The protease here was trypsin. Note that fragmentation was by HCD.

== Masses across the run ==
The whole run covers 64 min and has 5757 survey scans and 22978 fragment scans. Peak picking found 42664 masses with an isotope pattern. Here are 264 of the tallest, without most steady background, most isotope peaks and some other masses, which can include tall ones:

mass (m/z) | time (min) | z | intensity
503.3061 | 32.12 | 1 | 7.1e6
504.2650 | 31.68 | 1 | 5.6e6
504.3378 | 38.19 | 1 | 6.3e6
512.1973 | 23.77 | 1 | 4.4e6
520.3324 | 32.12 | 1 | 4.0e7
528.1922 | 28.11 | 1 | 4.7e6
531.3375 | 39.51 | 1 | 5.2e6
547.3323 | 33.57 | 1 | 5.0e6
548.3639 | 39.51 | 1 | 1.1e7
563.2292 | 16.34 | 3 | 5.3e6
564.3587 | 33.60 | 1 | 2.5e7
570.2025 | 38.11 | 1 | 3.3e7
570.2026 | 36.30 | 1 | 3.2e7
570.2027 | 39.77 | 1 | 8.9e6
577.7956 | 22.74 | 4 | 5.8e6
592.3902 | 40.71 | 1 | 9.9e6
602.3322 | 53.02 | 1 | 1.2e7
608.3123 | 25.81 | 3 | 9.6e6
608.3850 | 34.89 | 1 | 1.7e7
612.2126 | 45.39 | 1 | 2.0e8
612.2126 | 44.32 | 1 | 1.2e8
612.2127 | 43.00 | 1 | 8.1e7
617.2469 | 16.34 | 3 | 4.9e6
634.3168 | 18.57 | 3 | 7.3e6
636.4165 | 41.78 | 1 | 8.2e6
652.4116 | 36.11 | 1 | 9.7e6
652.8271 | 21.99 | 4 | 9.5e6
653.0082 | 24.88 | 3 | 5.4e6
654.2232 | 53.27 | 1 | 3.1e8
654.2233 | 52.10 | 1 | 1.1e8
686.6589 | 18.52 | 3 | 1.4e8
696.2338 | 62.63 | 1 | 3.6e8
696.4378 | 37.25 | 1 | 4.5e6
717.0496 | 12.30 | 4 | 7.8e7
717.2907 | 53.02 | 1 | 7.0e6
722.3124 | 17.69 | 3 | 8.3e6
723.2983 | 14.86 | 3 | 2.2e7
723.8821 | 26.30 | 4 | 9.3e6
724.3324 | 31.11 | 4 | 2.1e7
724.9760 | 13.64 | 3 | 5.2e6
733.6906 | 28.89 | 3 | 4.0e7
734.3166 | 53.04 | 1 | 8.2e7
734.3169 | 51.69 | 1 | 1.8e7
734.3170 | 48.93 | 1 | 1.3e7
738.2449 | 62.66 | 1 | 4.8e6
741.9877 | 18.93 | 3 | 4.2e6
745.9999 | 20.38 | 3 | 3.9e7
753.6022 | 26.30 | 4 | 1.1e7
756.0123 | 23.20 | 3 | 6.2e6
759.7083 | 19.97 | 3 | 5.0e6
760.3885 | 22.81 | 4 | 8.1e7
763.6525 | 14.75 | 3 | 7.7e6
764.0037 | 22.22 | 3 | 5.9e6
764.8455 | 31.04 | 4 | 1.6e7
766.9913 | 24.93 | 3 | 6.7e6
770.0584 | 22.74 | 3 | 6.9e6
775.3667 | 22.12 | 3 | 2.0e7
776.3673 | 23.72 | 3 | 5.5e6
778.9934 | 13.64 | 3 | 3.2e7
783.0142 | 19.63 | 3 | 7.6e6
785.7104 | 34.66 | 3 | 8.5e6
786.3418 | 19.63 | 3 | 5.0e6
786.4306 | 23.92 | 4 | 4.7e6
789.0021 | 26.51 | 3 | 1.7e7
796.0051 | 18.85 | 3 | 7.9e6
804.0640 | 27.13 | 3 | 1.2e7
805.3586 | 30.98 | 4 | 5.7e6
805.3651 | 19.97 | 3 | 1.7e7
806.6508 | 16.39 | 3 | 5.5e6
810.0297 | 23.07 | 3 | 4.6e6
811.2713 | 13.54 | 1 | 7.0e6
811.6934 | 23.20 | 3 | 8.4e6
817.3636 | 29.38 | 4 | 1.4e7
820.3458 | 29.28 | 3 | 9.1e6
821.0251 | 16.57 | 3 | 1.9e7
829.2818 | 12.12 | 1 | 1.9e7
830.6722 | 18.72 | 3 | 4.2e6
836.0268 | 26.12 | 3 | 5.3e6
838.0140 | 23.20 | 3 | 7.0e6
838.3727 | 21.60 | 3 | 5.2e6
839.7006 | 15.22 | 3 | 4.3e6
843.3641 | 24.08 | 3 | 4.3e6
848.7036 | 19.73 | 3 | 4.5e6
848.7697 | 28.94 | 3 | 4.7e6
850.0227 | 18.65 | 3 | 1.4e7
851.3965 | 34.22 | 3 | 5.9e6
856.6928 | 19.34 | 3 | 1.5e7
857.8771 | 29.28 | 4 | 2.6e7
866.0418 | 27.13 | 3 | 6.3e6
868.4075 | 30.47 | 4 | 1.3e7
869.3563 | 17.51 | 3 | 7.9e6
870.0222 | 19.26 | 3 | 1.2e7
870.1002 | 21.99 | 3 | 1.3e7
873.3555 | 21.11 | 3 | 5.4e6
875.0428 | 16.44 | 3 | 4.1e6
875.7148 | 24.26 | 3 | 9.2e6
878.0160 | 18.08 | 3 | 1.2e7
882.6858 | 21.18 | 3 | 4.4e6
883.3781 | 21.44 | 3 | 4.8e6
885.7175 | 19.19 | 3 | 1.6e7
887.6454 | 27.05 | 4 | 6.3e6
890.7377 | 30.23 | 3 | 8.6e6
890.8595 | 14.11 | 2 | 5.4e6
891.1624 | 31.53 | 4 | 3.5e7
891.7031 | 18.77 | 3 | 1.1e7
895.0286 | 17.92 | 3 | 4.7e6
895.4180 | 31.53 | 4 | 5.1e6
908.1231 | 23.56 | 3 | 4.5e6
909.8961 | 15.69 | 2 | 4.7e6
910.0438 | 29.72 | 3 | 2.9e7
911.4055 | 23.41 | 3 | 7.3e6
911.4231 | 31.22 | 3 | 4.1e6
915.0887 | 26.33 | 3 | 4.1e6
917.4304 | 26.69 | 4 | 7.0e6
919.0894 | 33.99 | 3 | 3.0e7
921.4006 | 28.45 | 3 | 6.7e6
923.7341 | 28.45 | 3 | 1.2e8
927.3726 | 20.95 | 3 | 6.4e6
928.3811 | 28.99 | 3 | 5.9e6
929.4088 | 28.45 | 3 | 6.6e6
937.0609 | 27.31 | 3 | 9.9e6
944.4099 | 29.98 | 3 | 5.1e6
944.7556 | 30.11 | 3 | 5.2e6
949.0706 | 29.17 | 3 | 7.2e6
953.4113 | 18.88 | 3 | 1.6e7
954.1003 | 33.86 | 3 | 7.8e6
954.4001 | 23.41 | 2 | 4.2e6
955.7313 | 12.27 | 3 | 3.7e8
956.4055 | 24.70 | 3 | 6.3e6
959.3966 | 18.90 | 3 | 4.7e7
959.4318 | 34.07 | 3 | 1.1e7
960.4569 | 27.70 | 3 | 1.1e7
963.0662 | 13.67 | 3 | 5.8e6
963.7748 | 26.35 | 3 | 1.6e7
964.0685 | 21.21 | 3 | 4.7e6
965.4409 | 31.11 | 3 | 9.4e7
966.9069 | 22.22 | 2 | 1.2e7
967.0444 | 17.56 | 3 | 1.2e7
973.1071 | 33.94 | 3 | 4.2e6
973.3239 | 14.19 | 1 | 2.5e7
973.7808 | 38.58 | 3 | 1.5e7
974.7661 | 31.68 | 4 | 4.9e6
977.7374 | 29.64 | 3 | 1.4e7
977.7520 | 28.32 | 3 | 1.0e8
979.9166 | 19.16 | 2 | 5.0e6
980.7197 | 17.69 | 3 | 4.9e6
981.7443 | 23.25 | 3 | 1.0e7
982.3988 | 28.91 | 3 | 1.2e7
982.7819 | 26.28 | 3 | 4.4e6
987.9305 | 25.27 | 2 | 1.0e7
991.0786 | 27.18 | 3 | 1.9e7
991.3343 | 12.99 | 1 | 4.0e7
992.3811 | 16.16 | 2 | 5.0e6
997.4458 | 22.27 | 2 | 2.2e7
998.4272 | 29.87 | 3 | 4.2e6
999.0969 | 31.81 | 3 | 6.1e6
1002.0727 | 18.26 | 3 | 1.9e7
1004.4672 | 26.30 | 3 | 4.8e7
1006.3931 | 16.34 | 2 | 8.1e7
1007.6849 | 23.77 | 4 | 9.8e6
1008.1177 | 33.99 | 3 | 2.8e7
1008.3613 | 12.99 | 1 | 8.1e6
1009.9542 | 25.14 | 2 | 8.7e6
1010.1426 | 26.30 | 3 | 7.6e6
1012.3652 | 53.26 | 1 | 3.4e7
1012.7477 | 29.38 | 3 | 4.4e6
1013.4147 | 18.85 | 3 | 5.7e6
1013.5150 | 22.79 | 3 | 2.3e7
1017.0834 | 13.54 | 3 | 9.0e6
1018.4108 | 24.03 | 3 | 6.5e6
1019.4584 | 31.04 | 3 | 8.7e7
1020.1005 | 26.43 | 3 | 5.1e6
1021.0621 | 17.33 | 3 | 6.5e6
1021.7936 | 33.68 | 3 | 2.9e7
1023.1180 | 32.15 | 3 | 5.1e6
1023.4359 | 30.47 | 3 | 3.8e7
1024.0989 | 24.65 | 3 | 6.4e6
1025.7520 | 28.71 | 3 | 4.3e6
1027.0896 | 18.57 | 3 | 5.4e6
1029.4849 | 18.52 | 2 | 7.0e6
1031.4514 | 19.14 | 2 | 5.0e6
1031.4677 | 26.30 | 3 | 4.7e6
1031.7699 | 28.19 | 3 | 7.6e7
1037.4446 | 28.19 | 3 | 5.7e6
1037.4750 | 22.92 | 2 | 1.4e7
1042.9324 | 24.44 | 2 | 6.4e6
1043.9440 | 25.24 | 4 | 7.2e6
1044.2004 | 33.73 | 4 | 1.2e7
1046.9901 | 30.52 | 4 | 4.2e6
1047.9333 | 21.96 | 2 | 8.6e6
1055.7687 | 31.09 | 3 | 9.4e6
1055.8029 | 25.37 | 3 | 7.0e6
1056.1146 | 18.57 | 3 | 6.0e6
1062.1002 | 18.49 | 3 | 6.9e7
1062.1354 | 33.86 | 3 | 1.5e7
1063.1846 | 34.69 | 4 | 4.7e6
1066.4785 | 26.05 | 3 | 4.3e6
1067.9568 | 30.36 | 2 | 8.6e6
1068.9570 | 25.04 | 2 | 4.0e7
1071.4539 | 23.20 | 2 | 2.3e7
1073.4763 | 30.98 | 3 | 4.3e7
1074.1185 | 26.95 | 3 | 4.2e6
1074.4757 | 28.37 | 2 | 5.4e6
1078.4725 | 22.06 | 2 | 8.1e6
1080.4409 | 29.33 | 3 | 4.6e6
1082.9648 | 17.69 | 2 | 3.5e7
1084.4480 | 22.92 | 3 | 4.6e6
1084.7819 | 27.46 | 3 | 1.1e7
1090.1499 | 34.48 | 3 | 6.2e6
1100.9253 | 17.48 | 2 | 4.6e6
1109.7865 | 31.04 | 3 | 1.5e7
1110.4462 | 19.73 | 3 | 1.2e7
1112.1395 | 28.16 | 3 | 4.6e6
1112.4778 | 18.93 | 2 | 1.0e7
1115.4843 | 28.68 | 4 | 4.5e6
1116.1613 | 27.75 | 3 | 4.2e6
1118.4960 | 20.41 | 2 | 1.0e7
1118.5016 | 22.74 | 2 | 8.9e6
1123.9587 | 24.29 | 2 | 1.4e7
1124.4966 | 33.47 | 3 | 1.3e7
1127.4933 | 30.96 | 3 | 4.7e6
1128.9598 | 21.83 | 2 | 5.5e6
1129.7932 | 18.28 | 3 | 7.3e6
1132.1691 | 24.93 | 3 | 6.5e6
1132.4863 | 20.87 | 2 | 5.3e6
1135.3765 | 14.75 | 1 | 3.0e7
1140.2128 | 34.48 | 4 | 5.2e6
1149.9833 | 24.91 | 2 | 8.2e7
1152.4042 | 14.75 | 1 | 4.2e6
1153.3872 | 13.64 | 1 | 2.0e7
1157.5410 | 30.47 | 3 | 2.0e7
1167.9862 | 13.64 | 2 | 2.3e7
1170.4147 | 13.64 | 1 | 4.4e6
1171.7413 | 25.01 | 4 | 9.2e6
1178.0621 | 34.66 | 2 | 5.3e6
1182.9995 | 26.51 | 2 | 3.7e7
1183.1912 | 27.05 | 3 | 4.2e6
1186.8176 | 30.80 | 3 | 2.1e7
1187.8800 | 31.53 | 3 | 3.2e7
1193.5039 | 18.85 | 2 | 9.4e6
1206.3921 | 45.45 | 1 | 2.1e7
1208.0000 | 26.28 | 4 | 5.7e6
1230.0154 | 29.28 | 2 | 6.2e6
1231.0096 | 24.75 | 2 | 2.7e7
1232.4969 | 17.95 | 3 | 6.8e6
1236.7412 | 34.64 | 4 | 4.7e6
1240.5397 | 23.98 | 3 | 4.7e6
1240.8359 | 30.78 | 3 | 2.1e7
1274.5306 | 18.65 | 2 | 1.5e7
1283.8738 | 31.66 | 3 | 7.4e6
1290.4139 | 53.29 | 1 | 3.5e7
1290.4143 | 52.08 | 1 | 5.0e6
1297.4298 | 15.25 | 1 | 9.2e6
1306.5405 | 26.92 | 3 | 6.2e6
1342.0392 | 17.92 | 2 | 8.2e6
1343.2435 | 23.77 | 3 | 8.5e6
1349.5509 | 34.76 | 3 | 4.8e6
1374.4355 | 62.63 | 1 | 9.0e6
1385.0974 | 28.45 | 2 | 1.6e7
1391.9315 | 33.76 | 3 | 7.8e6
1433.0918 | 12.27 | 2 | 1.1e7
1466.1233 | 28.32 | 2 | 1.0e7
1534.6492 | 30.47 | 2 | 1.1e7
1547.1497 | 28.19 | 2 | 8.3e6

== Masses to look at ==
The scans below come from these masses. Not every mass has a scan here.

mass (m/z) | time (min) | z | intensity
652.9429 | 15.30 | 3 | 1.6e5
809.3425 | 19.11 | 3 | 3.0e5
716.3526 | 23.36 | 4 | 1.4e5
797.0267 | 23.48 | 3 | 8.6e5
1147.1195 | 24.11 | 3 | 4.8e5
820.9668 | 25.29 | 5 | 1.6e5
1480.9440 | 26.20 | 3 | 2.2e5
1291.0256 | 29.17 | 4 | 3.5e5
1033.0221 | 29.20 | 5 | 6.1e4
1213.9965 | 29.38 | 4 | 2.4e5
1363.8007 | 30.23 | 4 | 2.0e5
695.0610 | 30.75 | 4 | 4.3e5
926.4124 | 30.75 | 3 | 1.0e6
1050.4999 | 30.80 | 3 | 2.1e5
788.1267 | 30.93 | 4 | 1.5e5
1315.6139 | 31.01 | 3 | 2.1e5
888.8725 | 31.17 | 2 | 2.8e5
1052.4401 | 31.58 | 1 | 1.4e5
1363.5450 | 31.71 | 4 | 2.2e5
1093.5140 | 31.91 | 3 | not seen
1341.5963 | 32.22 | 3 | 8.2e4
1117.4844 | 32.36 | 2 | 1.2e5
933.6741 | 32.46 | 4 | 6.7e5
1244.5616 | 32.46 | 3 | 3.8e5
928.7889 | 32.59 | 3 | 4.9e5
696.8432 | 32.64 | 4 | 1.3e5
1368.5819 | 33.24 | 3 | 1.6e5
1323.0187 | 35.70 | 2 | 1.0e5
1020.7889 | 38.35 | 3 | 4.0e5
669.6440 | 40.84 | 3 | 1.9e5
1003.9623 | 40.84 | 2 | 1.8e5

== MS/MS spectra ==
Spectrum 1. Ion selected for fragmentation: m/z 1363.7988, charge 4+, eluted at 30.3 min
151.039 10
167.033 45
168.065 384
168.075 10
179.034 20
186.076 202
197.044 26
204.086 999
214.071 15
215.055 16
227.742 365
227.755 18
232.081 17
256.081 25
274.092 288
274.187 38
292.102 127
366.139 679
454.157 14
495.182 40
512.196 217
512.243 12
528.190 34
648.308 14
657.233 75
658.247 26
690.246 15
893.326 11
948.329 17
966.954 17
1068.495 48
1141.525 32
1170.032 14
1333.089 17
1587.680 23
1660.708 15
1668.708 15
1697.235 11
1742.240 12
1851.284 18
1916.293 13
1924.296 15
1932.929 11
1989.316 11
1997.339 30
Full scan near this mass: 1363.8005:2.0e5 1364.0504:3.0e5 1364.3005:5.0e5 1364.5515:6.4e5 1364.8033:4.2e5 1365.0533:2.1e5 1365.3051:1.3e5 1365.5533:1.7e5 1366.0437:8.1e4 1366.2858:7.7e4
Candidate: unknown

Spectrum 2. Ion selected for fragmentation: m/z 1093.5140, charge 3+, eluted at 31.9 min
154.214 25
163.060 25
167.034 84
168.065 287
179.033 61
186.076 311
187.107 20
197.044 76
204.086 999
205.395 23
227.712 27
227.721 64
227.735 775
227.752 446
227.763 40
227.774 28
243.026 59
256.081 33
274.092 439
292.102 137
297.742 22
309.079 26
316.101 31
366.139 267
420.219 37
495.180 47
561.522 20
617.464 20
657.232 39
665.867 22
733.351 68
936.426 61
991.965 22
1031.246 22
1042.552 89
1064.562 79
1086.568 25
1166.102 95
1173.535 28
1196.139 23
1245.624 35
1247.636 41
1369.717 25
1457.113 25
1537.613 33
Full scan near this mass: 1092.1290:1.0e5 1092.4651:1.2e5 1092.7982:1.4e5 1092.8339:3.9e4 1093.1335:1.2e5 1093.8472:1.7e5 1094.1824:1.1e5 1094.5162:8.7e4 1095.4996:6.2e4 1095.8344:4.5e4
Candidate: no peptide assigned

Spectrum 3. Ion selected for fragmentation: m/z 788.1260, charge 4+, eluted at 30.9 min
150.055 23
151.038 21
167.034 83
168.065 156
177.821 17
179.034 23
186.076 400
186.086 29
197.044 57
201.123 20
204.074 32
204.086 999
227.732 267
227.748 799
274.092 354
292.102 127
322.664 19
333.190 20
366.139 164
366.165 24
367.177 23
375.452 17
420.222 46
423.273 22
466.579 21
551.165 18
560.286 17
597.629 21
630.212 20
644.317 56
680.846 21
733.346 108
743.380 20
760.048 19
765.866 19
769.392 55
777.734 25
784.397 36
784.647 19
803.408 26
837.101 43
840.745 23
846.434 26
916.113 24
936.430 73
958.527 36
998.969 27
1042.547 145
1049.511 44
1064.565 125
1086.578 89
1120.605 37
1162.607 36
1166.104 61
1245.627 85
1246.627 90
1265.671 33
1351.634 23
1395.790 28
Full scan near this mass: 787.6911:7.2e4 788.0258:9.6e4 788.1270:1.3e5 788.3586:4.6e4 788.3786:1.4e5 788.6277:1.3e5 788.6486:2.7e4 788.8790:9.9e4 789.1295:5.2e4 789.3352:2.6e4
Candidate: not identified

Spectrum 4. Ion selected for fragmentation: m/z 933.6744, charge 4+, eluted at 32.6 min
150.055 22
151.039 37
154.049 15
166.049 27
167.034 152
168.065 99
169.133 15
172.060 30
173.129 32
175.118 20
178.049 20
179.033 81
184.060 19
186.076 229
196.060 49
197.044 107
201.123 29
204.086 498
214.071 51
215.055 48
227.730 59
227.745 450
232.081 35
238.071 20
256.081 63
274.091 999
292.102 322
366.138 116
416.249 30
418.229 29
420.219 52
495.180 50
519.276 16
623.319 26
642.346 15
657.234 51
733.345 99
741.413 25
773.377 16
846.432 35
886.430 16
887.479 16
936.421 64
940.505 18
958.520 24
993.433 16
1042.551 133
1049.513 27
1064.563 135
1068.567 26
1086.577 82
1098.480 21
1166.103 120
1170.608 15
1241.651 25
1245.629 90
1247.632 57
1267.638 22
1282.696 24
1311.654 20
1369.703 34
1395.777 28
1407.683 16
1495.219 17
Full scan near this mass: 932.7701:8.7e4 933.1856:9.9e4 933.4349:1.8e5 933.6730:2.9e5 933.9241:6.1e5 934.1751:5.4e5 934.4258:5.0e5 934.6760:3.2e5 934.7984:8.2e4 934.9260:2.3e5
Candidate: TVLTGTSVQAQPVLPTDSASR with O-linked sugar of composition HexNAc2Hex2NeuAc3 (+1603.551 Da); the site is not settled
Est. probability: 0.90
Could also be: none found
Fragment annotation:
150.055 22 ?
151.039 37 ?
154.049 15 ?
166.049 27 ?
167.034 152 ?
168.065 99 HexNAc-2H2O
169.133 15 ?
172.060 30 ?
173.129 32 a2
175.118 20 y1
178.049 20 ?
179.033 81 ?
184.060 19 ?
186.076 229 HexNAc-H2O
196.060 49 ?
197.044 107 ?
201.123 29 b2
204.086 498 HexNAc
214.071 51 ?
215.055 48 ?
227.730 59 ?
227.745 450 ?
232.081 35 ?
238.071 20 ?
256.081 63 ?
274.091 999 NeuAc-H2O
292.102 322 NeuAc
366.138 116 HexHexNAc
416.249 30 ?
418.229 29 ?
420.219 52 y4
495.180 50 ?
519.276 16 ?
623.319 26 ?
642.346 15 b7-H2O
657.234 51 HexHexNAcNeuAc
733.345 99 y7
741.413 25 b8-H2O
773.377 16 ?
846.432 35 y8
886.430 16 ?
887.479 16 b9
936.421 64 ?
940.505 18 b10-H2O
958.520 24 b10
993.433 16 ?
1042.551 133 y10
1049.513 27 ?
1064.563 135 Y0^2+
1068.567 26 b11-H2O
1086.577 82 b11
1098.480 21 ?
1166.103 120 Y1^2+
1170.608 15 y11
1241.651 25 y12
1245.629 90 ?
1247.632 57 ?
1267.638 22 ?
1282.696 24 b13
1311.654 20 ?
1369.703 34 y13
1395.777 28 b14
1407.683 16 ?
1495.219 17 ?

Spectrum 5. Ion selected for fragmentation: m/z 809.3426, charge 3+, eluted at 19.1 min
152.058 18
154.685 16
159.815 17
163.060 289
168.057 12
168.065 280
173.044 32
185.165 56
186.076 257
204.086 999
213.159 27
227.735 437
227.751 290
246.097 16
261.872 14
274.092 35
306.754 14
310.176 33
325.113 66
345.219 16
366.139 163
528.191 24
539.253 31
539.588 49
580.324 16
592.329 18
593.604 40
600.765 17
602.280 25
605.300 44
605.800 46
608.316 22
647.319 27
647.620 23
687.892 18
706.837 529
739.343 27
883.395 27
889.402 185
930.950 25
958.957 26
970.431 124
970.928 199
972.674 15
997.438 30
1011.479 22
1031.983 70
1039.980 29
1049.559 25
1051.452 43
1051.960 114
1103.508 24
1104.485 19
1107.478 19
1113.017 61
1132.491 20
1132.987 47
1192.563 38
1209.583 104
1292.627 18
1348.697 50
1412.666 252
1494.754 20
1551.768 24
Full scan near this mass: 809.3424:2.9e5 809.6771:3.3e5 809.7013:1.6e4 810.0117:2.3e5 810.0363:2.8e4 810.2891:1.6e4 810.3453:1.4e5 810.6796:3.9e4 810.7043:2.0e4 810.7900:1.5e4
Candidate: IVN[+1216.4229]GSHYEYK
Est. probability: 0.90
Could also be: none found
Fragment annotation:
152.058 18 ?
154.685 16 ?
159.815 17 ?
163.060 289 ?
168.057 12 ?
168.065 280 HexNAc-2H2O
173.044 32 ?
185.165 56 a2
186.076 257 HexNAc-H2O
204.086 999 HexNAc
213.159 27 b2
227.735 437 ?
227.751 290 ?
246.097 16 ?
261.872 14 ?
274.092 35 ?
306.754 14 ?
310.176 33 y2
325.113 66 ?
345.219 16 ?
366.139 163 HexHexNAc
528.191 24 Hex2HexNAc
539.253 31 Y2^3+
539.588 49 Y2^3+ isotope
580.324 16 a6
592.329 18 ?
593.604 40 ?
600.765 17 ?
602.280 25 y4
605.300 44 Y0^2+
605.800 46 Y0^2+ isotope
608.316 22 b6
647.319 27 ?
647.620 23 ?
687.892 18 ?
706.837 529 Y1^2+
739.343 27 y5
883.395 27 y7
889.402 185 Y3^2+
930.950 25 ?
958.957 26 ?
970.431 124 Y4^2+
970.928 199 Y4^2+ isotope
972.674 15 ?
997.438 30 y8
1011.479 22 ?
1031.983 70 ?
1039.980 29 ?
1049.559 25 ?
1051.452 43 Y5^2+
1051.960 114 ?
1103.508 24 ?
1104.485 19 ?
1107.478 19 ?
1113.017 61 ?
1132.491 20 ?
1132.987 47 ?
1192.563 38 ?
1209.583 104 Y0
1292.627 18 ?
1348.697 50 ?
1412.666 252 Y1
1494.754 20 ?
1551.768 24 ?

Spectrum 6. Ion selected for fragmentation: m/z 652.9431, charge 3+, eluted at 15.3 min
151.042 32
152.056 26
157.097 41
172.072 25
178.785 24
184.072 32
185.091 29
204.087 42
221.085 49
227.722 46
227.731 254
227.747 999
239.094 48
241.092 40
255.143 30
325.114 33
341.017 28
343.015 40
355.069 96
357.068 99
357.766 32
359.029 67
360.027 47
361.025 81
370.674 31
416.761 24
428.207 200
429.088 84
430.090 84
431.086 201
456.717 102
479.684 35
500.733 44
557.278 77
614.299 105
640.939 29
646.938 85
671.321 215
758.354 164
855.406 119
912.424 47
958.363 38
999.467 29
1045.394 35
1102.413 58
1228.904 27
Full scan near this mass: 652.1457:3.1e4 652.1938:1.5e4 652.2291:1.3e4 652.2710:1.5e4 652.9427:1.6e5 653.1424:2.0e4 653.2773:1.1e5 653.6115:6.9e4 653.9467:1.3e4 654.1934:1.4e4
Candidate: GGGGGGNN[+0.9840]GGSGGASGPSGGGGGGGPR
Est. probability: 0.75
Could also be: GGGGGGN[+0.9840]NGGSGGASGPSGGGGGGGPR (prob. 0.15); none of these (prob. 0.10)
The site of the modification is ambiguous.
Fragment annotation for the first candidate:
151.042 32 ?
152.056 26 ?
157.097 41 ?
172.072 25 b3
178.785 24 ?
184.072 32 ?
185.091 29 ?
204.087 42 ?
221.085 49 ?
227.722 46 ?
227.731 254 ?
227.747 999 ?
239.094 48 ?
241.092 40 ?
255.143 30 y2-NH3
325.114 33 ?
341.017 28 ?
343.015 40 ?
355.069 96 ?
357.068 99 ?
357.766 32 ?
359.029 67 ?
360.027 47 ?
361.025 81 ?
370.674 31 y10-H2O^2+
416.761 24 ?
428.207 200 y11^2+
429.088 84 ?
430.090 84 ?
431.086 201 ?
456.717 102 y12^2+
479.684 35 ?
500.733 44 ?
557.278 77 y7
614.299 105 y8
640.939 29 ?
646.938 85 prec-H2O^3+
671.321 215 y9
758.354 164 y10
855.406 119 y11
912.424 47 y12
958.363 38 b14
999.467 29 y13
1045.394 35 b15
1102.413 58 b16
1228.904 27 ?

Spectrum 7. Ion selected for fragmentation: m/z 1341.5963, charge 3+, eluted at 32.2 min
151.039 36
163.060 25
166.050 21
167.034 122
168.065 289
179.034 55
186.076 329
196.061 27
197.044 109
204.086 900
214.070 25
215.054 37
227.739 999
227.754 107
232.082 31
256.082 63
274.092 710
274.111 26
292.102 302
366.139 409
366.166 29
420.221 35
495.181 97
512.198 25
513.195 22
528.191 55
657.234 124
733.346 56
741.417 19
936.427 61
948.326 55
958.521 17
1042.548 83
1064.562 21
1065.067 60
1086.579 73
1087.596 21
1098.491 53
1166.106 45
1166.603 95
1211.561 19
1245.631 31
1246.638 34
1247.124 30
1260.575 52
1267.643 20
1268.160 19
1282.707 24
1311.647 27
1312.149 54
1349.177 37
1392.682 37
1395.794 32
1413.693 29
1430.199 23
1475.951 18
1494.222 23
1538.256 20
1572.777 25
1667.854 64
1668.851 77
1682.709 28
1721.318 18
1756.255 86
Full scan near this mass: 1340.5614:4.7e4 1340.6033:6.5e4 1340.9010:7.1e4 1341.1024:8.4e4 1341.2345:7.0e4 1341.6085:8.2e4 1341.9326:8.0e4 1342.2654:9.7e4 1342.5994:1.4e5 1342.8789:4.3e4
Candidate: no peptide assigned

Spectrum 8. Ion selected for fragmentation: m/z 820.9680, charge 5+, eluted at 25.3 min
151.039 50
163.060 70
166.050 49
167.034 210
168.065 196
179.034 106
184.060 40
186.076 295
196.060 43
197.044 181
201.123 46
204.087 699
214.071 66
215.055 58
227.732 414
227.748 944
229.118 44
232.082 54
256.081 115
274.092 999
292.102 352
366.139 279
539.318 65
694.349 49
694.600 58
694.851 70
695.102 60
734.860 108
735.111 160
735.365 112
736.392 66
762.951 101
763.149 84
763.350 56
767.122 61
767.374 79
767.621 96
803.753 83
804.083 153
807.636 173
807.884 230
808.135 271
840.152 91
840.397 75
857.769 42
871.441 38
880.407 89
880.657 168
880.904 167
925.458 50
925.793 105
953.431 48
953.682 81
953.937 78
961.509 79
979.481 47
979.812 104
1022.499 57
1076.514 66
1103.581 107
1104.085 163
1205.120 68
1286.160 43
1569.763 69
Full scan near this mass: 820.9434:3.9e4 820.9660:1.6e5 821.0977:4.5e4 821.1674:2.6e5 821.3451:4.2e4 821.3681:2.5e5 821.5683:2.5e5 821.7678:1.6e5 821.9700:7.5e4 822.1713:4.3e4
Candidate: unassigned

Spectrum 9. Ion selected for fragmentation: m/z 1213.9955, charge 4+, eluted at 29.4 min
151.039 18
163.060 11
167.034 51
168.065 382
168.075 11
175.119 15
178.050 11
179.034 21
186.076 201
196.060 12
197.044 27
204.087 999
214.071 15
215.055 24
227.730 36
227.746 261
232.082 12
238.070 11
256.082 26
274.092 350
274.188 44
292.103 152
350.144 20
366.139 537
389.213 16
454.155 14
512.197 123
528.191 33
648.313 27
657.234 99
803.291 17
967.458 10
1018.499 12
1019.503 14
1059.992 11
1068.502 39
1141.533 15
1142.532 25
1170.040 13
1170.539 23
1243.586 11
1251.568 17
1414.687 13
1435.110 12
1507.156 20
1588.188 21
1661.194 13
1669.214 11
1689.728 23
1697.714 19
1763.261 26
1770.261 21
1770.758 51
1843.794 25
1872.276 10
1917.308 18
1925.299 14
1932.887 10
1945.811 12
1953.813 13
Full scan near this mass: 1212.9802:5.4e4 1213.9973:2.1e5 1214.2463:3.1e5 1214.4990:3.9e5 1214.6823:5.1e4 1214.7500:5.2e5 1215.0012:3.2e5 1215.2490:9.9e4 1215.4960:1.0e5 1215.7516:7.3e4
Candidate: SPQSN[+2919.0419]GTSGVEQIC[+57.0215]VDVR with an M+1 precursor
Est. probability: 0.90
Could also be: none found
Fragment annotation:
151.039 18 ?
163.060 11 ?
167.034 51 ?
168.065 382 HexNAc-2H2O
168.075 11 ?
175.119 15 y1
178.050 11 ?
179.034 21 ?
186.076 201 HexNAc-H2O
196.060 12 ?
197.044 27 ?
204.087 999 HexNAc
214.071 15 ?
215.055 24 ?
227.730 36 ?
227.746 261 ?
232.082 12 ?
238.070 11 ?
256.082 26 ?
274.092 350 NeuAc-H2O
274.188 44 y2
292.103 152 NeuAc
350.144 20 ?
366.139 537 HexHexNAc
389.213 16 y3
454.155 14 ?
512.197 123 HexHexNAcFuc
528.191 33 Hex2HexNAc
648.313 27 y5
657.234 99 HexHexNAcNeuAc
803.291 17 ?
967.458 10 ?
1018.499 12 y8
1019.503 14 y8 isotope
1059.992 11 ?
1068.502 39 Y1^2+
1141.533 15 Y1+Fuc^2+
1142.532 25 ?
1170.040 13 Y2^2+
1170.539 23 Y2^2+ isotope
1243.586 11 ?
1251.568 17 ?
1414.687 13 ?
1435.110 12 ?
1507.156 20 ?
1588.188 21 ?
1661.194 13 ?
1669.214 11 ?
1689.728 23 ?
1697.714 19 ?
1763.261 26 ?
1770.261 21 ?
1770.758 51 ?
1843.794 25 ?
1872.276 10 ?
1917.308 18 ?
1925.299 14 ?
1932.887 10 ?
1945.811 12 ?
1953.813 13 ?

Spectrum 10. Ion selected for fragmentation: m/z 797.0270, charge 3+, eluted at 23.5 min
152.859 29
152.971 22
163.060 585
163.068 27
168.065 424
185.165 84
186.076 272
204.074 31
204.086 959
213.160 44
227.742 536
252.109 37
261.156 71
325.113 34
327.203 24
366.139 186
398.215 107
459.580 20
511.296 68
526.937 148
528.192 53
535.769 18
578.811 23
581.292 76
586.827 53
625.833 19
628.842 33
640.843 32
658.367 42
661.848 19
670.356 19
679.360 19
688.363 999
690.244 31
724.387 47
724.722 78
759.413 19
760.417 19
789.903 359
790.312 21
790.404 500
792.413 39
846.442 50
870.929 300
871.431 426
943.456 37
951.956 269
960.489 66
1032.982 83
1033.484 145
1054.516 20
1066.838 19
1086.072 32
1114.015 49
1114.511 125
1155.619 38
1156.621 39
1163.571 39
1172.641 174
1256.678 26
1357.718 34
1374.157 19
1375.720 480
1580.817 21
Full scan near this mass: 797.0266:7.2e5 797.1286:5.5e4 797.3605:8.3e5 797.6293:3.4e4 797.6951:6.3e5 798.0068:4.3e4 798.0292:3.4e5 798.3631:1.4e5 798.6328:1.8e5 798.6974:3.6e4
Candidate: LVN[+1216.4229]STFLHNK
Est. probability: 0.90
Could also be: none found
Fragment annotation:
152.859 29 ?
152.971 22 ?
163.060 585 ?
163.068 27 ?
168.065 424 HexNAc-2H2O
185.165 84 a2
186.076 272 HexNAc-H2O
204.074 31 ?
204.086 959 HexNAc
213.160 44 b2
227.742 536 ?
252.109 37 internal HN
261.156 71 y2
325.113 34 ?
327.203 24 b3
366.139 186 HexHexNAc
398.215 107 y3
459.580 20 ?
511.296 68 y4
526.937 148 Y2^3+
528.192 53 Hex2HexNAc
535.769 18 ?
578.811 23 ?
581.292 76 ?
586.827 53 Y0^2+
625.833 19 ?
628.842 33 ?
640.843 32 ?
658.367 42 y5
661.848 19 ?
670.356 19 ?
679.360 19 ?
688.363 999 Y1^2+
690.244 31 ?
724.387 47 ?
724.722 78 ?
759.413 19 y6
760.417 19 ?
789.903 359 Y2^2+
790.312 21 ?
790.404 500 Y2^2+ isotope
792.413 39 ?
846.442 50 y7
870.929 300 Y3^2+
871.431 426 Y3^2+ isotope
943.456 37 y8-NH3
951.956 269 Y4^2+
960.489 66 y8
1032.982 83 Y5^2+
1033.484 145 Y5^2+ isotope
1054.516 20 ?
1066.838 19 ?
1086.072 32 ?
1114.015 49 ?
1114.511 125 ?
1155.619 38 ?
1156.621 39 ?
1163.571 39 ?
1172.641 174 Y0
1256.678 26 ?
1357.718 34 ?
1374.157 19 ?
1375.720 480 Y1
1580.817 21 ?

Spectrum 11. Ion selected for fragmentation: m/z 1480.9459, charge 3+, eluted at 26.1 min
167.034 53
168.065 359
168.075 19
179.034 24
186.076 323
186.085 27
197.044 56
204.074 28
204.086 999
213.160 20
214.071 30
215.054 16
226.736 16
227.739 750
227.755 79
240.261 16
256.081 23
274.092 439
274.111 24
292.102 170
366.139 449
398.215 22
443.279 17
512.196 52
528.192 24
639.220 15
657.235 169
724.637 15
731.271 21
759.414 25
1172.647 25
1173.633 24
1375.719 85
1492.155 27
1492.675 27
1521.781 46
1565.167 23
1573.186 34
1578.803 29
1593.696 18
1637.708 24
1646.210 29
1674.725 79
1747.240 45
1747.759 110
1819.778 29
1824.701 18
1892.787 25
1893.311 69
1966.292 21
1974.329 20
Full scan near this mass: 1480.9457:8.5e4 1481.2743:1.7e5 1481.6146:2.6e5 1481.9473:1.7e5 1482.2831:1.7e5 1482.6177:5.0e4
Candidate: LVNSTFLHNK with an N-glycan of about 3268 Da, composition not settled
Est. probability: 0.90
Could also be: none found
Fragment annotation:
167.034 53 ?
168.065 359 HexNAc-2H2O
168.075 19 ?
179.034 24 ?
186.076 323 HexNAc-H2O
186.085 27 ?
197.044 56 ?
204.074 28 ?
204.086 999 HexNAc
213.160 20 b2
214.071 30 ?
215.054 16 ?
226.736 16 ?
227.739 750 ?
227.755 79 ?
240.261 16 ?
256.081 23 ?
274.092 439 NeuAc-H2O
274.111 24 ?
292.102 170 NeuAc
366.139 449 HexHexNAc
398.215 22 y3
443.279 17 ?
512.196 52 HexHexNAcFuc
528.192 24 Hex2HexNAc
639.220 15 ?
657.235 169 HexHexNAcNeuAc
724.637 15 ?
731.271 21 ?
759.414 25 y6
1172.647 25 Y0
1173.633 24 ?
1375.719 85 Y1
1492.155 27 ?
1492.675 27 ?
1521.781 46 Y1+Fuc
1565.167 23 ?
1573.186 34 ?
1578.803 29 Y2
1593.696 18 ?
1637.708 24 ?
1646.210 29 ?
1674.725 79 ?
1747.240 45 ?
1747.759 110 ?
1819.778 29 ?
1824.701 18 ?
1892.787 25 ?
1893.311 69 ?
1966.292 21 ?
1974.329 20 ?

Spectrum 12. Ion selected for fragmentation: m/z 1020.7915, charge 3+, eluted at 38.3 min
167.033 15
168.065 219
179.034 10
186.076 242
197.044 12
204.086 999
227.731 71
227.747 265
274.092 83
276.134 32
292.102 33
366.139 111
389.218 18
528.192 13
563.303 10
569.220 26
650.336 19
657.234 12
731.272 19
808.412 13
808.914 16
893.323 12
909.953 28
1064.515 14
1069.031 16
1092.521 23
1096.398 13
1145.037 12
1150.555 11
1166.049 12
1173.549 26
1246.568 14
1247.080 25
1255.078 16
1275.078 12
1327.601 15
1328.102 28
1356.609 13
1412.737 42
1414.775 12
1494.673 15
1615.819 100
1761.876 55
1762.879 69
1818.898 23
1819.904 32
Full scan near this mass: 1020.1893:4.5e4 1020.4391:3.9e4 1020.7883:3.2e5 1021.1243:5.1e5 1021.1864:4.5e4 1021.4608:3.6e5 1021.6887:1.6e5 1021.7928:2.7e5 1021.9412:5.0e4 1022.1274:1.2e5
Candidate: FQLLNFSSSELK, glycosylated (about 1648 Da of glycan, composition uncertain)
Est. probability: 0.90
Could also be: none found
Fragment annotation:
167.033 15 ?
168.065 219 HexNAc-2H2O
179.034 10 ?
186.076 242 HexNAc-H2O
197.044 12 ?
204.086 999 HexNAc
227.731 71 ?
227.747 265 ?
274.092 83 ?
276.134 32 b2
292.102 33 ?
366.139 111 HexHexNAc
389.218 18 b3
528.192 13 Hex2HexNAc
563.303 10 y5
569.220 26 ?
650.336 19 y6
657.234 12 ?
731.272 19 ?
808.412 13 Y1^2+
808.914 16 Y1^2+ isotope
893.323 12 ?
909.953 28 Y2^2+
1064.515 14 ?
1069.031 16 ?
1092.521 23 ?
1096.398 13 ?
1145.037 12 ?
1150.555 11 ?
1166.049 12 ?
1173.549 26 ?
1246.568 14 ?
1247.080 25 ?
1255.078 16 ?
1275.078 12 ?
1327.601 15 ?
1328.102 28 ?
1356.609 13 ?
1412.737 42 Y0
1414.775 12 ?
1494.673 15 ?
1615.819 100 Y1
1761.876 55 Y1+Fuc
1762.879 69 Y1+Fuc isotope
1818.898 23 Y2
1819.904 32 Y2 isotope

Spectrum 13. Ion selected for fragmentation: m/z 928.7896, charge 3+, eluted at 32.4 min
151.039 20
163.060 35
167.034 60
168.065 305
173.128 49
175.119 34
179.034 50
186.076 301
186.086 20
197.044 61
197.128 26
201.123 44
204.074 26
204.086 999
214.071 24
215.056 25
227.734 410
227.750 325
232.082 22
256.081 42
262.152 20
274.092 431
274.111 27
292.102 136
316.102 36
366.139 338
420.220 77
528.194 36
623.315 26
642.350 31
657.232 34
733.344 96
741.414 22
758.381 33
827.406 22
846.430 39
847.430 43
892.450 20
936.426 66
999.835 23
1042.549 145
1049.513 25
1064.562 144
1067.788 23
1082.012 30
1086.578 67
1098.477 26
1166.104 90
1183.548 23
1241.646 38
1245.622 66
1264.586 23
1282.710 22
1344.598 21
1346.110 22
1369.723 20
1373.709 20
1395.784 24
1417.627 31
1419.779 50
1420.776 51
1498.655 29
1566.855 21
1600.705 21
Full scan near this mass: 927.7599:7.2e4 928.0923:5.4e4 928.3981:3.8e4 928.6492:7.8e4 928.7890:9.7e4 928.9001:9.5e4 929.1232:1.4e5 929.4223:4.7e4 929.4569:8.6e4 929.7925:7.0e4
Candidate: TVLTGTSVQAQPVLPTDSASR with O-linked sugar of composition HexNAc1Hex1NeuAc1 (+656.228 Da); the site is not settled
Est. probability: 0.90
Could also be: none found
Fragment annotation:
151.039 20 ?
163.060 35 ?
167.034 60 ?
168.065 305 HexNAc-2H2O
173.128 49 a2
175.119 34 y1
179.034 50 ?
186.076 301 HexNAc-H2O
186.086 20 ?
197.044 61 ?
197.128 26 internal PV
201.123 44 b2
204.074 26 ?
204.086 999 HexNAc
214.071 24 ?
215.056 25 ?
227.734 410 ?
227.750 325 ?
232.082 22 ?
256.081 42 ?
262.152 20 y2
274.092 431 NeuAc-H2O
274.111 27 ?
292.102 136 NeuAc
316.102 36 ?
366.139 338 HexHexNAc
420.220 77 y4
528.194 36 ?
623.315 26 ?
642.350 31 b7-H2O
657.232 34 HexHexNAcNeuAc
733.344 96 y7
741.414 22 b8-H2O
758.381 33 ?
827.406 22 ?
846.430 39 y8
847.430 43 ?
892.450 20 ?
936.426 66 ?
999.835 23 ?
1042.549 145 y10
1049.513 25 ?
1064.562 144 Y0^2+
1067.788 23 ?
1082.012 30 ?
1086.578 67 b11
1098.477 26 ?
1166.104 90 Y1^2+
1183.548 23 ?
1241.646 38 y12
1245.622 66 ?
1264.586 23 ?
1282.710 22 b13
1344.598 21 ?
1346.110 22 ?
1369.723 20 ?
1373.709 20 ?
1395.784 24 b14
1417.627 31 ?
1419.779 50 ?
1420.776 51 ?
1498.655 29 ?
1566.855 21 ?
1600.705 21 ?

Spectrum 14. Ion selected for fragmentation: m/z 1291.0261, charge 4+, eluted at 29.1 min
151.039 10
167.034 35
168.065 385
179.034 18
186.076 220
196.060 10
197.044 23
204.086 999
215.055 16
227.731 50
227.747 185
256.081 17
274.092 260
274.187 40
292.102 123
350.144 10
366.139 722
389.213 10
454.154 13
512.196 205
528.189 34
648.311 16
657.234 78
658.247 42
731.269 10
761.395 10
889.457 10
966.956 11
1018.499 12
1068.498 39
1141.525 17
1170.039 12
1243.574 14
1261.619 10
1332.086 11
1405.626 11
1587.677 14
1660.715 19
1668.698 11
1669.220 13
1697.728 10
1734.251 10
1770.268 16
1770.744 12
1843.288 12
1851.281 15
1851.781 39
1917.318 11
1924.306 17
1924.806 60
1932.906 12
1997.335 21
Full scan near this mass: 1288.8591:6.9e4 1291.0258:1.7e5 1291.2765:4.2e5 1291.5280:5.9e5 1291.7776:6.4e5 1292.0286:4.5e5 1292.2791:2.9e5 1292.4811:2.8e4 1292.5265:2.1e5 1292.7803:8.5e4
Candidate: SPQSNGTSGVEQIC[+57.0215]VDVR with an N-glycan of about 3227 Da, composition not settled, taking the precursor as the M+1 isotope peak
Est. probability: 0.90
Could also be: none found
Fragment annotation:
151.039 10 ?
167.034 35 ?
168.065 385 HexNAc-2H2O
179.034 18 ?
186.076 220 HexNAc-H2O
196.060 10 ?
197.044 23 ?
204.086 999 HexNAc
215.055 16 ?
227.731 50 ?
227.747 185 ?
256.081 17 ?
274.092 260 NeuAc-H2O
274.187 40 y2
292.102 123 NeuAc
350.144 10 ?
366.139 722 HexHexNAc
389.213 10 y3
454.154 13 ?
512.196 205 HexHexNAcFuc
528.189 34 Hex2HexNAc
648.311 16 y5
657.234 78 HexHexNAcNeuAc
658.247 42 ?
731.269 10 ?
761.395 10 y6
889.457 10 y7
966.956 11 Y0^2+
1018.499 12 y8
1068.498 39 Y1^2+
1141.525 17 Y1+Fuc^2+
1170.039 12 Y2^2+
1243.574 14 ?
1261.619 10 y11
1332.086 11 Y4^2+
1405.626 11 ?
1587.677 14 ?
1660.715 19 ?
1668.698 11 ?
1669.220 13 ?
1697.728 10 ?
1734.251 10 ?
1770.268 16 ?
1770.744 12 ?
1843.288 12 ?
1851.281 15 ?
1851.781 39 ?
1917.318 11 ?
1924.306 17 ?
1924.806 60 ?
1932.906 12 Y0
1997.335 21 ?

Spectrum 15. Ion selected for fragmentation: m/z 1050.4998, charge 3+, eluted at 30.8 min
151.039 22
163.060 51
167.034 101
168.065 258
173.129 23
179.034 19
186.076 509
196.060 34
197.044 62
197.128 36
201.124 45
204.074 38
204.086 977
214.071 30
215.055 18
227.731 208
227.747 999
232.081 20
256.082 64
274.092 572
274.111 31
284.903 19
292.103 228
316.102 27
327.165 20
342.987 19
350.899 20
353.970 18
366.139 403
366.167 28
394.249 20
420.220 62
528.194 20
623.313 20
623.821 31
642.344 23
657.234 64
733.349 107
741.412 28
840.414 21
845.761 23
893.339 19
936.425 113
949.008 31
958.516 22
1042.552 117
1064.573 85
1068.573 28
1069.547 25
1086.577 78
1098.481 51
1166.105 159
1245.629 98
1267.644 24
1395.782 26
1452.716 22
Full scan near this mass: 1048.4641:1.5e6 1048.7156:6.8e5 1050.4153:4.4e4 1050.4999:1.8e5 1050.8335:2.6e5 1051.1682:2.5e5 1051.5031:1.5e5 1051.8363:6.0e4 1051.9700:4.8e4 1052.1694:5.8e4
Candidate: no reliable match

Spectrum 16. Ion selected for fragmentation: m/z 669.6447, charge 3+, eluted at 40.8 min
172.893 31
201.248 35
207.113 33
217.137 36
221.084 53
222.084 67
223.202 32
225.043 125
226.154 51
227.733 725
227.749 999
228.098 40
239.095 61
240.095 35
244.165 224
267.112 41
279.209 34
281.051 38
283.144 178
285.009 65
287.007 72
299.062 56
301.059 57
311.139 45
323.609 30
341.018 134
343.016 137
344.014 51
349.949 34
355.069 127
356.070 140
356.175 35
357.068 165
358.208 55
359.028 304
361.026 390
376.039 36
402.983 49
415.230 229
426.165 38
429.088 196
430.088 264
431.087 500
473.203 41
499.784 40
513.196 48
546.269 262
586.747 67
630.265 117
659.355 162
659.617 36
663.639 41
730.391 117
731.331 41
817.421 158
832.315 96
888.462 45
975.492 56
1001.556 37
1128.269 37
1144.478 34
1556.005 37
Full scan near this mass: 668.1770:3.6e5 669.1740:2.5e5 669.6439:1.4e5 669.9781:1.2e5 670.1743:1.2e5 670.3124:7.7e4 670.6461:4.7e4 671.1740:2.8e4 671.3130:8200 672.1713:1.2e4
Candidate: YFDSFGDLSSASAIMGNPK
Est. probability: 0.99
Could also be: none found
Fragment annotation:
172.893 31 ?
201.248 35 ?
207.113 33 ?
217.137 36 ?
221.084 53 ?
222.084 67 ?
223.202 32 ?
225.043 125 ?
226.154 51 y2-H2O
227.733 725 ?
227.749 999 ?
228.098 40 ?
239.095 61 ?
240.095 35 ?
244.165 224 y2
267.112 41 ?
279.209 34 ?
281.051 38 ?
283.144 178 a2
285.009 65 ?
287.007 72 ?
299.062 56 ?
301.059 57 ?
311.139 45 b2
323.609 30 ?
341.018 134 ?
343.016 137 ?
344.014 51 ?
349.949 34 ?
355.069 127 ?
356.070 140 ?
356.175 35 ?
357.068 165 ?
358.208 55 y3
359.028 304 ?
361.026 390 ?
376.039 36 ?
402.983 49 ?
415.230 229 y4
426.165 38 b3
429.088 196 ?
430.088 264 ?
431.087 500 ?
473.203 41 ?
499.784 40 ?
513.196 48 b4
546.269 262 y5
586.747 67 ?
630.265 117 ?
659.355 162 y6
659.617 36 ?
663.639 41 prec-H2O^3+
730.391 117 y7
731.331 41 ?
817.421 158 y8
832.315 96 b7
888.462 45 y9
975.492 56 y10
1001.556 37 ?
1128.269 37 ?
1144.478 34 ?
1556.005 37 ?

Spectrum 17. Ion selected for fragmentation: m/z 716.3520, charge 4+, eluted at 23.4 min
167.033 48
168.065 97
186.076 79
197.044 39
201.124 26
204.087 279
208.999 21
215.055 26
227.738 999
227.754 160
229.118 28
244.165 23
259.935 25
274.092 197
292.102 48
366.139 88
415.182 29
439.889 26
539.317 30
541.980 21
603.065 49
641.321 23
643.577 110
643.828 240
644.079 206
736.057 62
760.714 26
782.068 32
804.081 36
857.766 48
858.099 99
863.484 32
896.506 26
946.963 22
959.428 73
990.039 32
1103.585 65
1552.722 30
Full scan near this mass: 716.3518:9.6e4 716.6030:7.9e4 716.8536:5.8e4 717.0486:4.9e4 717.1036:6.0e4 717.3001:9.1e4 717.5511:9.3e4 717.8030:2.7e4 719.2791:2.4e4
Candidate: unidentified

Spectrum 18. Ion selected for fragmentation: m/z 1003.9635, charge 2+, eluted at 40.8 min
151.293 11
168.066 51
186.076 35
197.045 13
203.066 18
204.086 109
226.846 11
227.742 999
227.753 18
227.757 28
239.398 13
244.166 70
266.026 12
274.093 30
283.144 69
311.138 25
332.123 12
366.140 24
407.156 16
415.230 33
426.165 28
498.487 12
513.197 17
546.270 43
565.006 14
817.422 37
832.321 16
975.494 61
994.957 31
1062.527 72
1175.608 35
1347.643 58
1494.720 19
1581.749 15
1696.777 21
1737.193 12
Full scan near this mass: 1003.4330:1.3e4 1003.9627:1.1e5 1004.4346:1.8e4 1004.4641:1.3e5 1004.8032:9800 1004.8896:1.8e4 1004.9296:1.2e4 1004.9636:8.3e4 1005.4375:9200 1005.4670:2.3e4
Same neutral mass as scan 16, at another charge and at about the same time. Recurring here: scan 16's b3, b4, b7, y2, y4, y5, y8 and y10.
Candidate: YFDSFGDLSSASAIMGNPK
Est. probability: 0.99
Could also be: none found
Fragment annotation:
151.293 11 ?
168.066 51 ?
186.076 35 ?
197.045 13 ?
203.066 18 ?
204.086 109 ?
226.846 11 ?
227.742 999 ?
227.753 18 ?
227.757 28 ?
239.398 13 ?
244.166 70 y2
266.026 12 ?
274.093 30 ?
283.144 69 a2
311.138 25 b2
332.123 12 ?
366.140 24 ?
407.156 16 internal DSFG
415.230 33 y4
426.165 28 b3
498.487 12 ?
513.197 17 b4
546.270 43 y5
565.006 14 ?
817.422 37 y8
832.321 16 b7
975.494 61 y10
994.957 31 prec-H2O^2+
1062.527 72 y11
1175.608 35 y12
1347.643 58 y14
1494.720 19 y15
1581.749 15 y16
1696.777 21 y17
1737.193 12 ?

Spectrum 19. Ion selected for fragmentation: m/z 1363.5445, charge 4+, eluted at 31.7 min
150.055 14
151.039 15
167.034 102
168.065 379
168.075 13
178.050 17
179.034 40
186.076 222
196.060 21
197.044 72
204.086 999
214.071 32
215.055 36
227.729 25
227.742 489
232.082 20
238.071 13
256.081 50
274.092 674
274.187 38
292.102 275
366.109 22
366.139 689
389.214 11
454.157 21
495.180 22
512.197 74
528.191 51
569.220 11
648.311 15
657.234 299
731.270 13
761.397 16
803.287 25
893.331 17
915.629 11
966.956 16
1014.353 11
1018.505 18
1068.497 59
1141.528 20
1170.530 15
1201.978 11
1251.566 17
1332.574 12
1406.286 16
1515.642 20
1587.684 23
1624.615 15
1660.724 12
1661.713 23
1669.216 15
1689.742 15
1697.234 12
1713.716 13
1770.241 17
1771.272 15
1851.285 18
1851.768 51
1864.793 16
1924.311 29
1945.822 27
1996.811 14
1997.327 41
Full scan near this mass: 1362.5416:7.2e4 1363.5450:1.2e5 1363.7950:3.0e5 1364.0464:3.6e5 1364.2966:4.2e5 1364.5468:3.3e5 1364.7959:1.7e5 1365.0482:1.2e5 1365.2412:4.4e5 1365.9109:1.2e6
Candidate: SPQSNGTSGVEQIC[+57.0215]VDVR, glycosylated (about 3518 Da of glycan, composition uncertain)
Est. probability: 0.90
Could also be: none found
Fragment annotation:
150.055 14 ?
151.039 15 ?
167.034 102 ?
168.065 379 HexNAc-2H2O
168.075 13 ?
178.050 17 ?
179.034 40 ?
186.076 222 HexNAc-H2O
196.060 21 ?
197.044 72 ?
204.086 999 HexNAc
214.071 32 ?
215.055 36 ?
227.729 25 ?
227.742 489 ?
232.082 20 ?
238.071 13 ?
256.081 50 ?
274.092 674 NeuAc-H2O
274.187 38 y2
292.102 275 NeuAc
366.109 22 ?
366.139 689 HexHexNAc
389.214 11 y3
454.157 21 ?
495.180 22 ?
512.197 74 HexHexNAcFuc
528.191 51 Hex2HexNAc
569.220 11 ?
648.311 15 y5
657.234 299 HexHexNAcNeuAc
731.270 13 ?
761.397 16 y6
803.287 25 ?
893.331 17 ?
915.629 11 ?
966.956 16 Y0^2+
1014.353 11 ?
1018.505 18 y8
1068.497 59 Y1^2+
1141.528 20 Y1+Fuc^2+
1170.530 15 ?
1201.978 11 ?
1251.566 17 ?
1332.574 12 ?
1406.286 16 ?
1515.642 20 ?
1587.684 23 ?
1624.615 15 ?
1660.724 12 ?
1661.713 23 ?
1669.216 15 ?
1689.742 15 ?
1697.234 12 ?
1713.716 13 ?
1770.241 17 ?
1771.272 15 ?
1851.285 18 ?
1851.768 51 ?
1864.793 16 ?
1924.311 29 ?
1945.822 27 ?
1996.811 14 ?
1997.327 41 ?

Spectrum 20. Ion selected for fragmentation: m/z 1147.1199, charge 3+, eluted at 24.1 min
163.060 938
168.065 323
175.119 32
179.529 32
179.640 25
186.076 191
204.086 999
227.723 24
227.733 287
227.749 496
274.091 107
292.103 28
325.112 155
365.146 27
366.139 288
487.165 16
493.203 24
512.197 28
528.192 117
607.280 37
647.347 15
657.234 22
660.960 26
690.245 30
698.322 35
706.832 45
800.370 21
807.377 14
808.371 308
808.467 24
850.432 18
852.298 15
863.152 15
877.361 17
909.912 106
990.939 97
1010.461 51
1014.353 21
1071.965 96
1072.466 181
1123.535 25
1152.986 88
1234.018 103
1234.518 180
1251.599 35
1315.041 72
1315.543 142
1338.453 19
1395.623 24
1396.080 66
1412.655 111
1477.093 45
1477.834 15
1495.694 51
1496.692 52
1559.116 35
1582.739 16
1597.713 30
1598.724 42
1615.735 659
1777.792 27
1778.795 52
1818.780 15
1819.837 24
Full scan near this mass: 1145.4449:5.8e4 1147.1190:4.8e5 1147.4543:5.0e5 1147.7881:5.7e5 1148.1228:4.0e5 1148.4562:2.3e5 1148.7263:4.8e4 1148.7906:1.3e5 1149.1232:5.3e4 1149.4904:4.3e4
Candidate: NSYQLC[+57.0215]SNGTLR plus an N-glycan near 2027 Da; its composition is open
Est. probability: 0.90
Could also be: none found
Fragment annotation:
163.060 938 ?
168.065 323 HexNAc-2H2O
175.119 32 y1
179.529 32 ?
179.640 25 ?
186.076 191 HexNAc-H2O
204.086 999 HexNAc
227.723 24 ?
227.733 287 ?
227.749 496 ?
274.091 107 ?
292.103 28 ?
325.112 155 ?
365.146 27 b3
366.139 288 HexHexNAc
487.165 16 ?
493.203 24 b4
512.197 28 ?
528.192 117 Hex2HexNAc
607.280 37 ?
647.347 15 y6
657.234 22 ?
660.960 26 Y3^3+
690.245 30 ?
698.322 35 ?
706.832 45 Y0^2+
800.370 21 ?
807.377 14 y7
808.371 308 Y1^2+
808.467 24 ?
850.432 18 ?
852.298 15 ?
863.152 15 ?
877.361 17 ?
909.912 106 Y2^2+
990.939 97 Y3^2+
1010.461 51 ?
1014.353 21 ?
1071.965 96 Y4^2+
1072.466 181 Y4^2+ isotope
1123.535 25 ?
1152.986 88 Y5^2+
1234.018 103 ?
1234.518 180 ?
1251.599 35 ?
1315.041 72 ?
1315.543 142 ?
1338.453 19 ?
1395.623 24 ?
1396.080 66 ?
1412.655 111 Y0
1477.093 45 ?
1477.834 15 ?
1495.694 51 ?
1496.692 52 ?
1559.116 35 ?
1582.739 16 ?
1597.713 30 ?
1598.724 42 ?
1615.735 659 Y1
1777.792 27 ?
1778.795 52 ?
1818.780 15 ?
1819.837 24 ?

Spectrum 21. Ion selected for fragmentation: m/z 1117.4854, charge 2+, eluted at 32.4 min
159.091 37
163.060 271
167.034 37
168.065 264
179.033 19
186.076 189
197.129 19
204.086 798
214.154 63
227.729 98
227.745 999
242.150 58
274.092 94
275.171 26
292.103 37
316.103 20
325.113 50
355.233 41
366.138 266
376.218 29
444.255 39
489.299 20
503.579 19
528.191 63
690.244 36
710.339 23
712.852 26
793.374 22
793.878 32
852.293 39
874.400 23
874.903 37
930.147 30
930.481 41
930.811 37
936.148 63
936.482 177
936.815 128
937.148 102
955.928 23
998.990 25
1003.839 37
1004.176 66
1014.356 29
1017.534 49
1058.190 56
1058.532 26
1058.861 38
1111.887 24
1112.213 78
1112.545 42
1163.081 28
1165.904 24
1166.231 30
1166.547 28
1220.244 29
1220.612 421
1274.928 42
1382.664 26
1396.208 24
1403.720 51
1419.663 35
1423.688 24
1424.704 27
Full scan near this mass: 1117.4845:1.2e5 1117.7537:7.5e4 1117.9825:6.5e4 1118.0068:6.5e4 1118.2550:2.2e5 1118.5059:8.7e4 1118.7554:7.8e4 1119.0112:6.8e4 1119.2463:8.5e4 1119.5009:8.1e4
Candidate: DIWNITGAK with an N-glycan of about 1216 Da, composition not settled
Est. probability: 0.90
Could also be: none found
Fragment annotation:
159.091 37 immonium W
163.060 271 ?
167.034 37 ?
168.065 264 HexNAc-2H2O
179.033 19 ?
186.076 189 HexNAc-H2O
197.129 19 ?
204.086 798 HexNAc
214.154 63 ?
227.729 98 ?
227.745 999 ?
242.150 58 ?
274.092 94 ?
275.171 26 y3
292.103 37 ?
316.103 20 ?
325.113 50 ?
355.233 41 ?
366.138 266 HexHexNAc
376.218 29 y4
444.255 39 ?
489.299 20 y5
503.579 19 ?
528.191 63 Hex2HexNAc
690.244 36 ?
710.339 23 ?
712.852 26 ?
793.374 22 Y3^2+
793.878 32 Y3^2+ isotope
852.293 39 ?
874.400 23 Y4^2+
874.903 37 Y4^2+ isotope
930.147 30 ?
930.481 41 ?
930.811 37 ?
936.148 63 ?
936.482 177 ?
936.815 128 ?
937.148 102 ?
955.928 23 ?
998.990 25 ?
1003.839 37 ?
1004.176 66 ?
1014.356 29 ?
1017.534 49 Y0
1058.190 56 ?
1058.532 26 ?
1058.861 38 ?
1111.887 24 ?
1112.213 78 ?
1112.545 42 ?
1163.081 28 ?
1165.904 24 ?
1166.231 30 ?
1166.547 28 ?
1220.244 29 ?
1220.612 421 Y1
1274.928 42 ?
1382.664 26 ?
1396.208 24 ?
1403.720 51 ?
1419.663 35 ?
1423.688 24 Y2
1424.704 27 Y2 isotope

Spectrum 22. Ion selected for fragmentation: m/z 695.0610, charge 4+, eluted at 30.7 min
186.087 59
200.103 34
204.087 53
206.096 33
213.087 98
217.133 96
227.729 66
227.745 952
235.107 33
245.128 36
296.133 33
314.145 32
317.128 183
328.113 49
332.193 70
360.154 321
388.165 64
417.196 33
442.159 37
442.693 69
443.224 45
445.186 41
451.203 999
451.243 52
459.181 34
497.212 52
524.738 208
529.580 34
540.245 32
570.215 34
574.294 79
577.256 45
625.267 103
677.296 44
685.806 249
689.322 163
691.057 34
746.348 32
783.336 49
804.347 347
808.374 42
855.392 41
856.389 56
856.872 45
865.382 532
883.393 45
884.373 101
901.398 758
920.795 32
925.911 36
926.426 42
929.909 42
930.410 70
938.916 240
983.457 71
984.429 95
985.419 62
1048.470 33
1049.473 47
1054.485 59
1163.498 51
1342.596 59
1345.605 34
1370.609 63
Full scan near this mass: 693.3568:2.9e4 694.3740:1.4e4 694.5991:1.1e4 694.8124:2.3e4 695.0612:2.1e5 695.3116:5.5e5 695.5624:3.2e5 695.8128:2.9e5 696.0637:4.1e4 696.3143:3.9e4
Candidate: MGQAGSTISNSHAQPFDFPDDNQNAK
Est. probability: 0.90
Could also be: none found
Fragment annotation:
186.087 59 internal GQ
200.103 34 internal QA
204.087 53 ?
206.096 33 ?
213.087 98 internal PD
217.133 96 internal PF-CO
227.729 66 ?
227.745 952 ?
235.107 33 ?
245.128 36 internal PF
296.133 33 internal SHA
314.145 32 internal QNA
317.128 183 b3
328.113 49 internal PDD
332.193 70 y3
360.154 321 internal PFD
388.165 64 b4
417.196 33 ?
442.159 37 internal PDDN
442.693 69 y8-NH3^2+
443.224 45 y4-NH3
445.186 41 b5
451.203 999 y8^2+
451.243 52 ?
459.181 34 ?
497.212 52 ?
524.738 208 y9^2+
529.580 34 ?
540.245 32 ?
570.215 34 internal PDDNQ
574.294 79 y5
577.256 45 b12-H2O^2+
625.267 103 ?
677.296 44 b14-NH3^2+
685.806 249 b14^2+
689.322 163 y6
691.057 34 ?
746.348 32 b8
783.336 49 ?
804.347 347 y7
808.374 42 ?
855.392 41 ?
856.389 56 ?
856.872 45 b17-NH3^2+
865.382 532 b17^2+
883.393 45 y8-H2O
884.373 101 y8-NH3
901.398 758 y8
920.795 32 ?
925.911 36 ?
926.426 42 ?
929.909 42 b18-H2O^2+
930.410 70 b18-H2O^2+ isotope
938.916 240 b18^2+
983.457 71 ?
984.429 95 ?
985.419 62 ?
1048.470 33 y9
1049.473 47 ?
1054.485 59 ?
1163.498 51 y10
1342.596 59 ?
1345.605 34 ?
1370.609 63 b14

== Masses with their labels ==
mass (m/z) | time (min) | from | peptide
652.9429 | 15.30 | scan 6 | GGGGGGNN[+0.9840]GGSGGASGPSGGGGGGGPR (site uncertain)
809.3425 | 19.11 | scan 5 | IVN[+1216.4229]GSHYEYK
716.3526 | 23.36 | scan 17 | not assigned
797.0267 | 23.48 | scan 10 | LVN[+1216.4229]STFLHNK
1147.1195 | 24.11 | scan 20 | NSYQLC[+57.0215]SNGTLR with an N-glycan of about 2027 Da, composition not settled
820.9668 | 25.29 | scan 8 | not assigned
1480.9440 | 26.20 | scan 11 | LVNSTFLHNK with an N-glycan of about 3268 Da, composition not settled
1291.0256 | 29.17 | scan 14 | SPQSNGTSGVEQIC[+57.0215]VDVR plus an N-glycan near 3227 Da; its composition is open, taking the precursor as the M+1 isotope peak
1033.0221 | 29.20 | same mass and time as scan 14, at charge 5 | SPQSNGTSGVEQIC[+57.0215]VDVR, glycosylated (about 3227 Da of glycan, composition uncertain), taking the precursor as the M+1 isotope peak
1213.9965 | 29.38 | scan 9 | SPQSN[+2919.0419]GTSGVEQIC[+57.0215]VDVR with an M+1 precursor
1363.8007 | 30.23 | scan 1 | not assigned
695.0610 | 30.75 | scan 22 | MGQAGSTISNSHAQPFDFPDDNQNAK
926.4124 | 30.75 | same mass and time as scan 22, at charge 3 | MGQAGSTISNSHAQPFDFPDDNQNAK
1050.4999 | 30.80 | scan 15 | not assigned
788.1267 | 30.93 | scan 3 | not assigned
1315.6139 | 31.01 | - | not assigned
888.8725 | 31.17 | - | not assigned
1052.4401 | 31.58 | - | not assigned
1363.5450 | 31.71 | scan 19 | SPQSNGTSGVEQIC[+57.0215]VDVR plus an N-glycan near 3518 Da; its composition is open
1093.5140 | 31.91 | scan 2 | not assigned
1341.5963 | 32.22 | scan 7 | not assigned
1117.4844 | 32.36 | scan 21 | DIWNITGAK, glycosylated (about 1216 Da of glycan, composition uncertain)
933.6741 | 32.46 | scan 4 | TVLTGTSVQAQPVLPTDSASR + O-linked sugar of composition HexNAc2Hex2NeuAc3 (+1603.551 Da) (site open)
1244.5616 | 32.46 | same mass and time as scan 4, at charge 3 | TVLTGTSVQAQPVLPTDSASR, carrying O-linked sugar of composition HexNAc2Hex2NeuAc3 (+1603.551 Da) at an undetermined site
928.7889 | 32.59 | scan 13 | TVLTGTSVQAQPVLPTDSASR with O-linked sugar of composition HexNAc1Hex1NeuAc1 (+656.228 Da); the site is not settled
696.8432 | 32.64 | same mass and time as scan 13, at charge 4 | TVLTGTSVQAQPVLPTDSASR with O-linked sugar of composition HexNAc1Hex1NeuAc1 (+656.228 Da) (unlocalised)
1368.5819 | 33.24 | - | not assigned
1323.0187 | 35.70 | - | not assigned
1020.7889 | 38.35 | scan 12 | FQLLNFSSSELK carrying about 1648 Da of N-glycan of unsettled composition
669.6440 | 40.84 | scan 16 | YFDSFGDLSSASAIMGNPK
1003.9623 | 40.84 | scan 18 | YFDSFGDLSSASAIMGNPK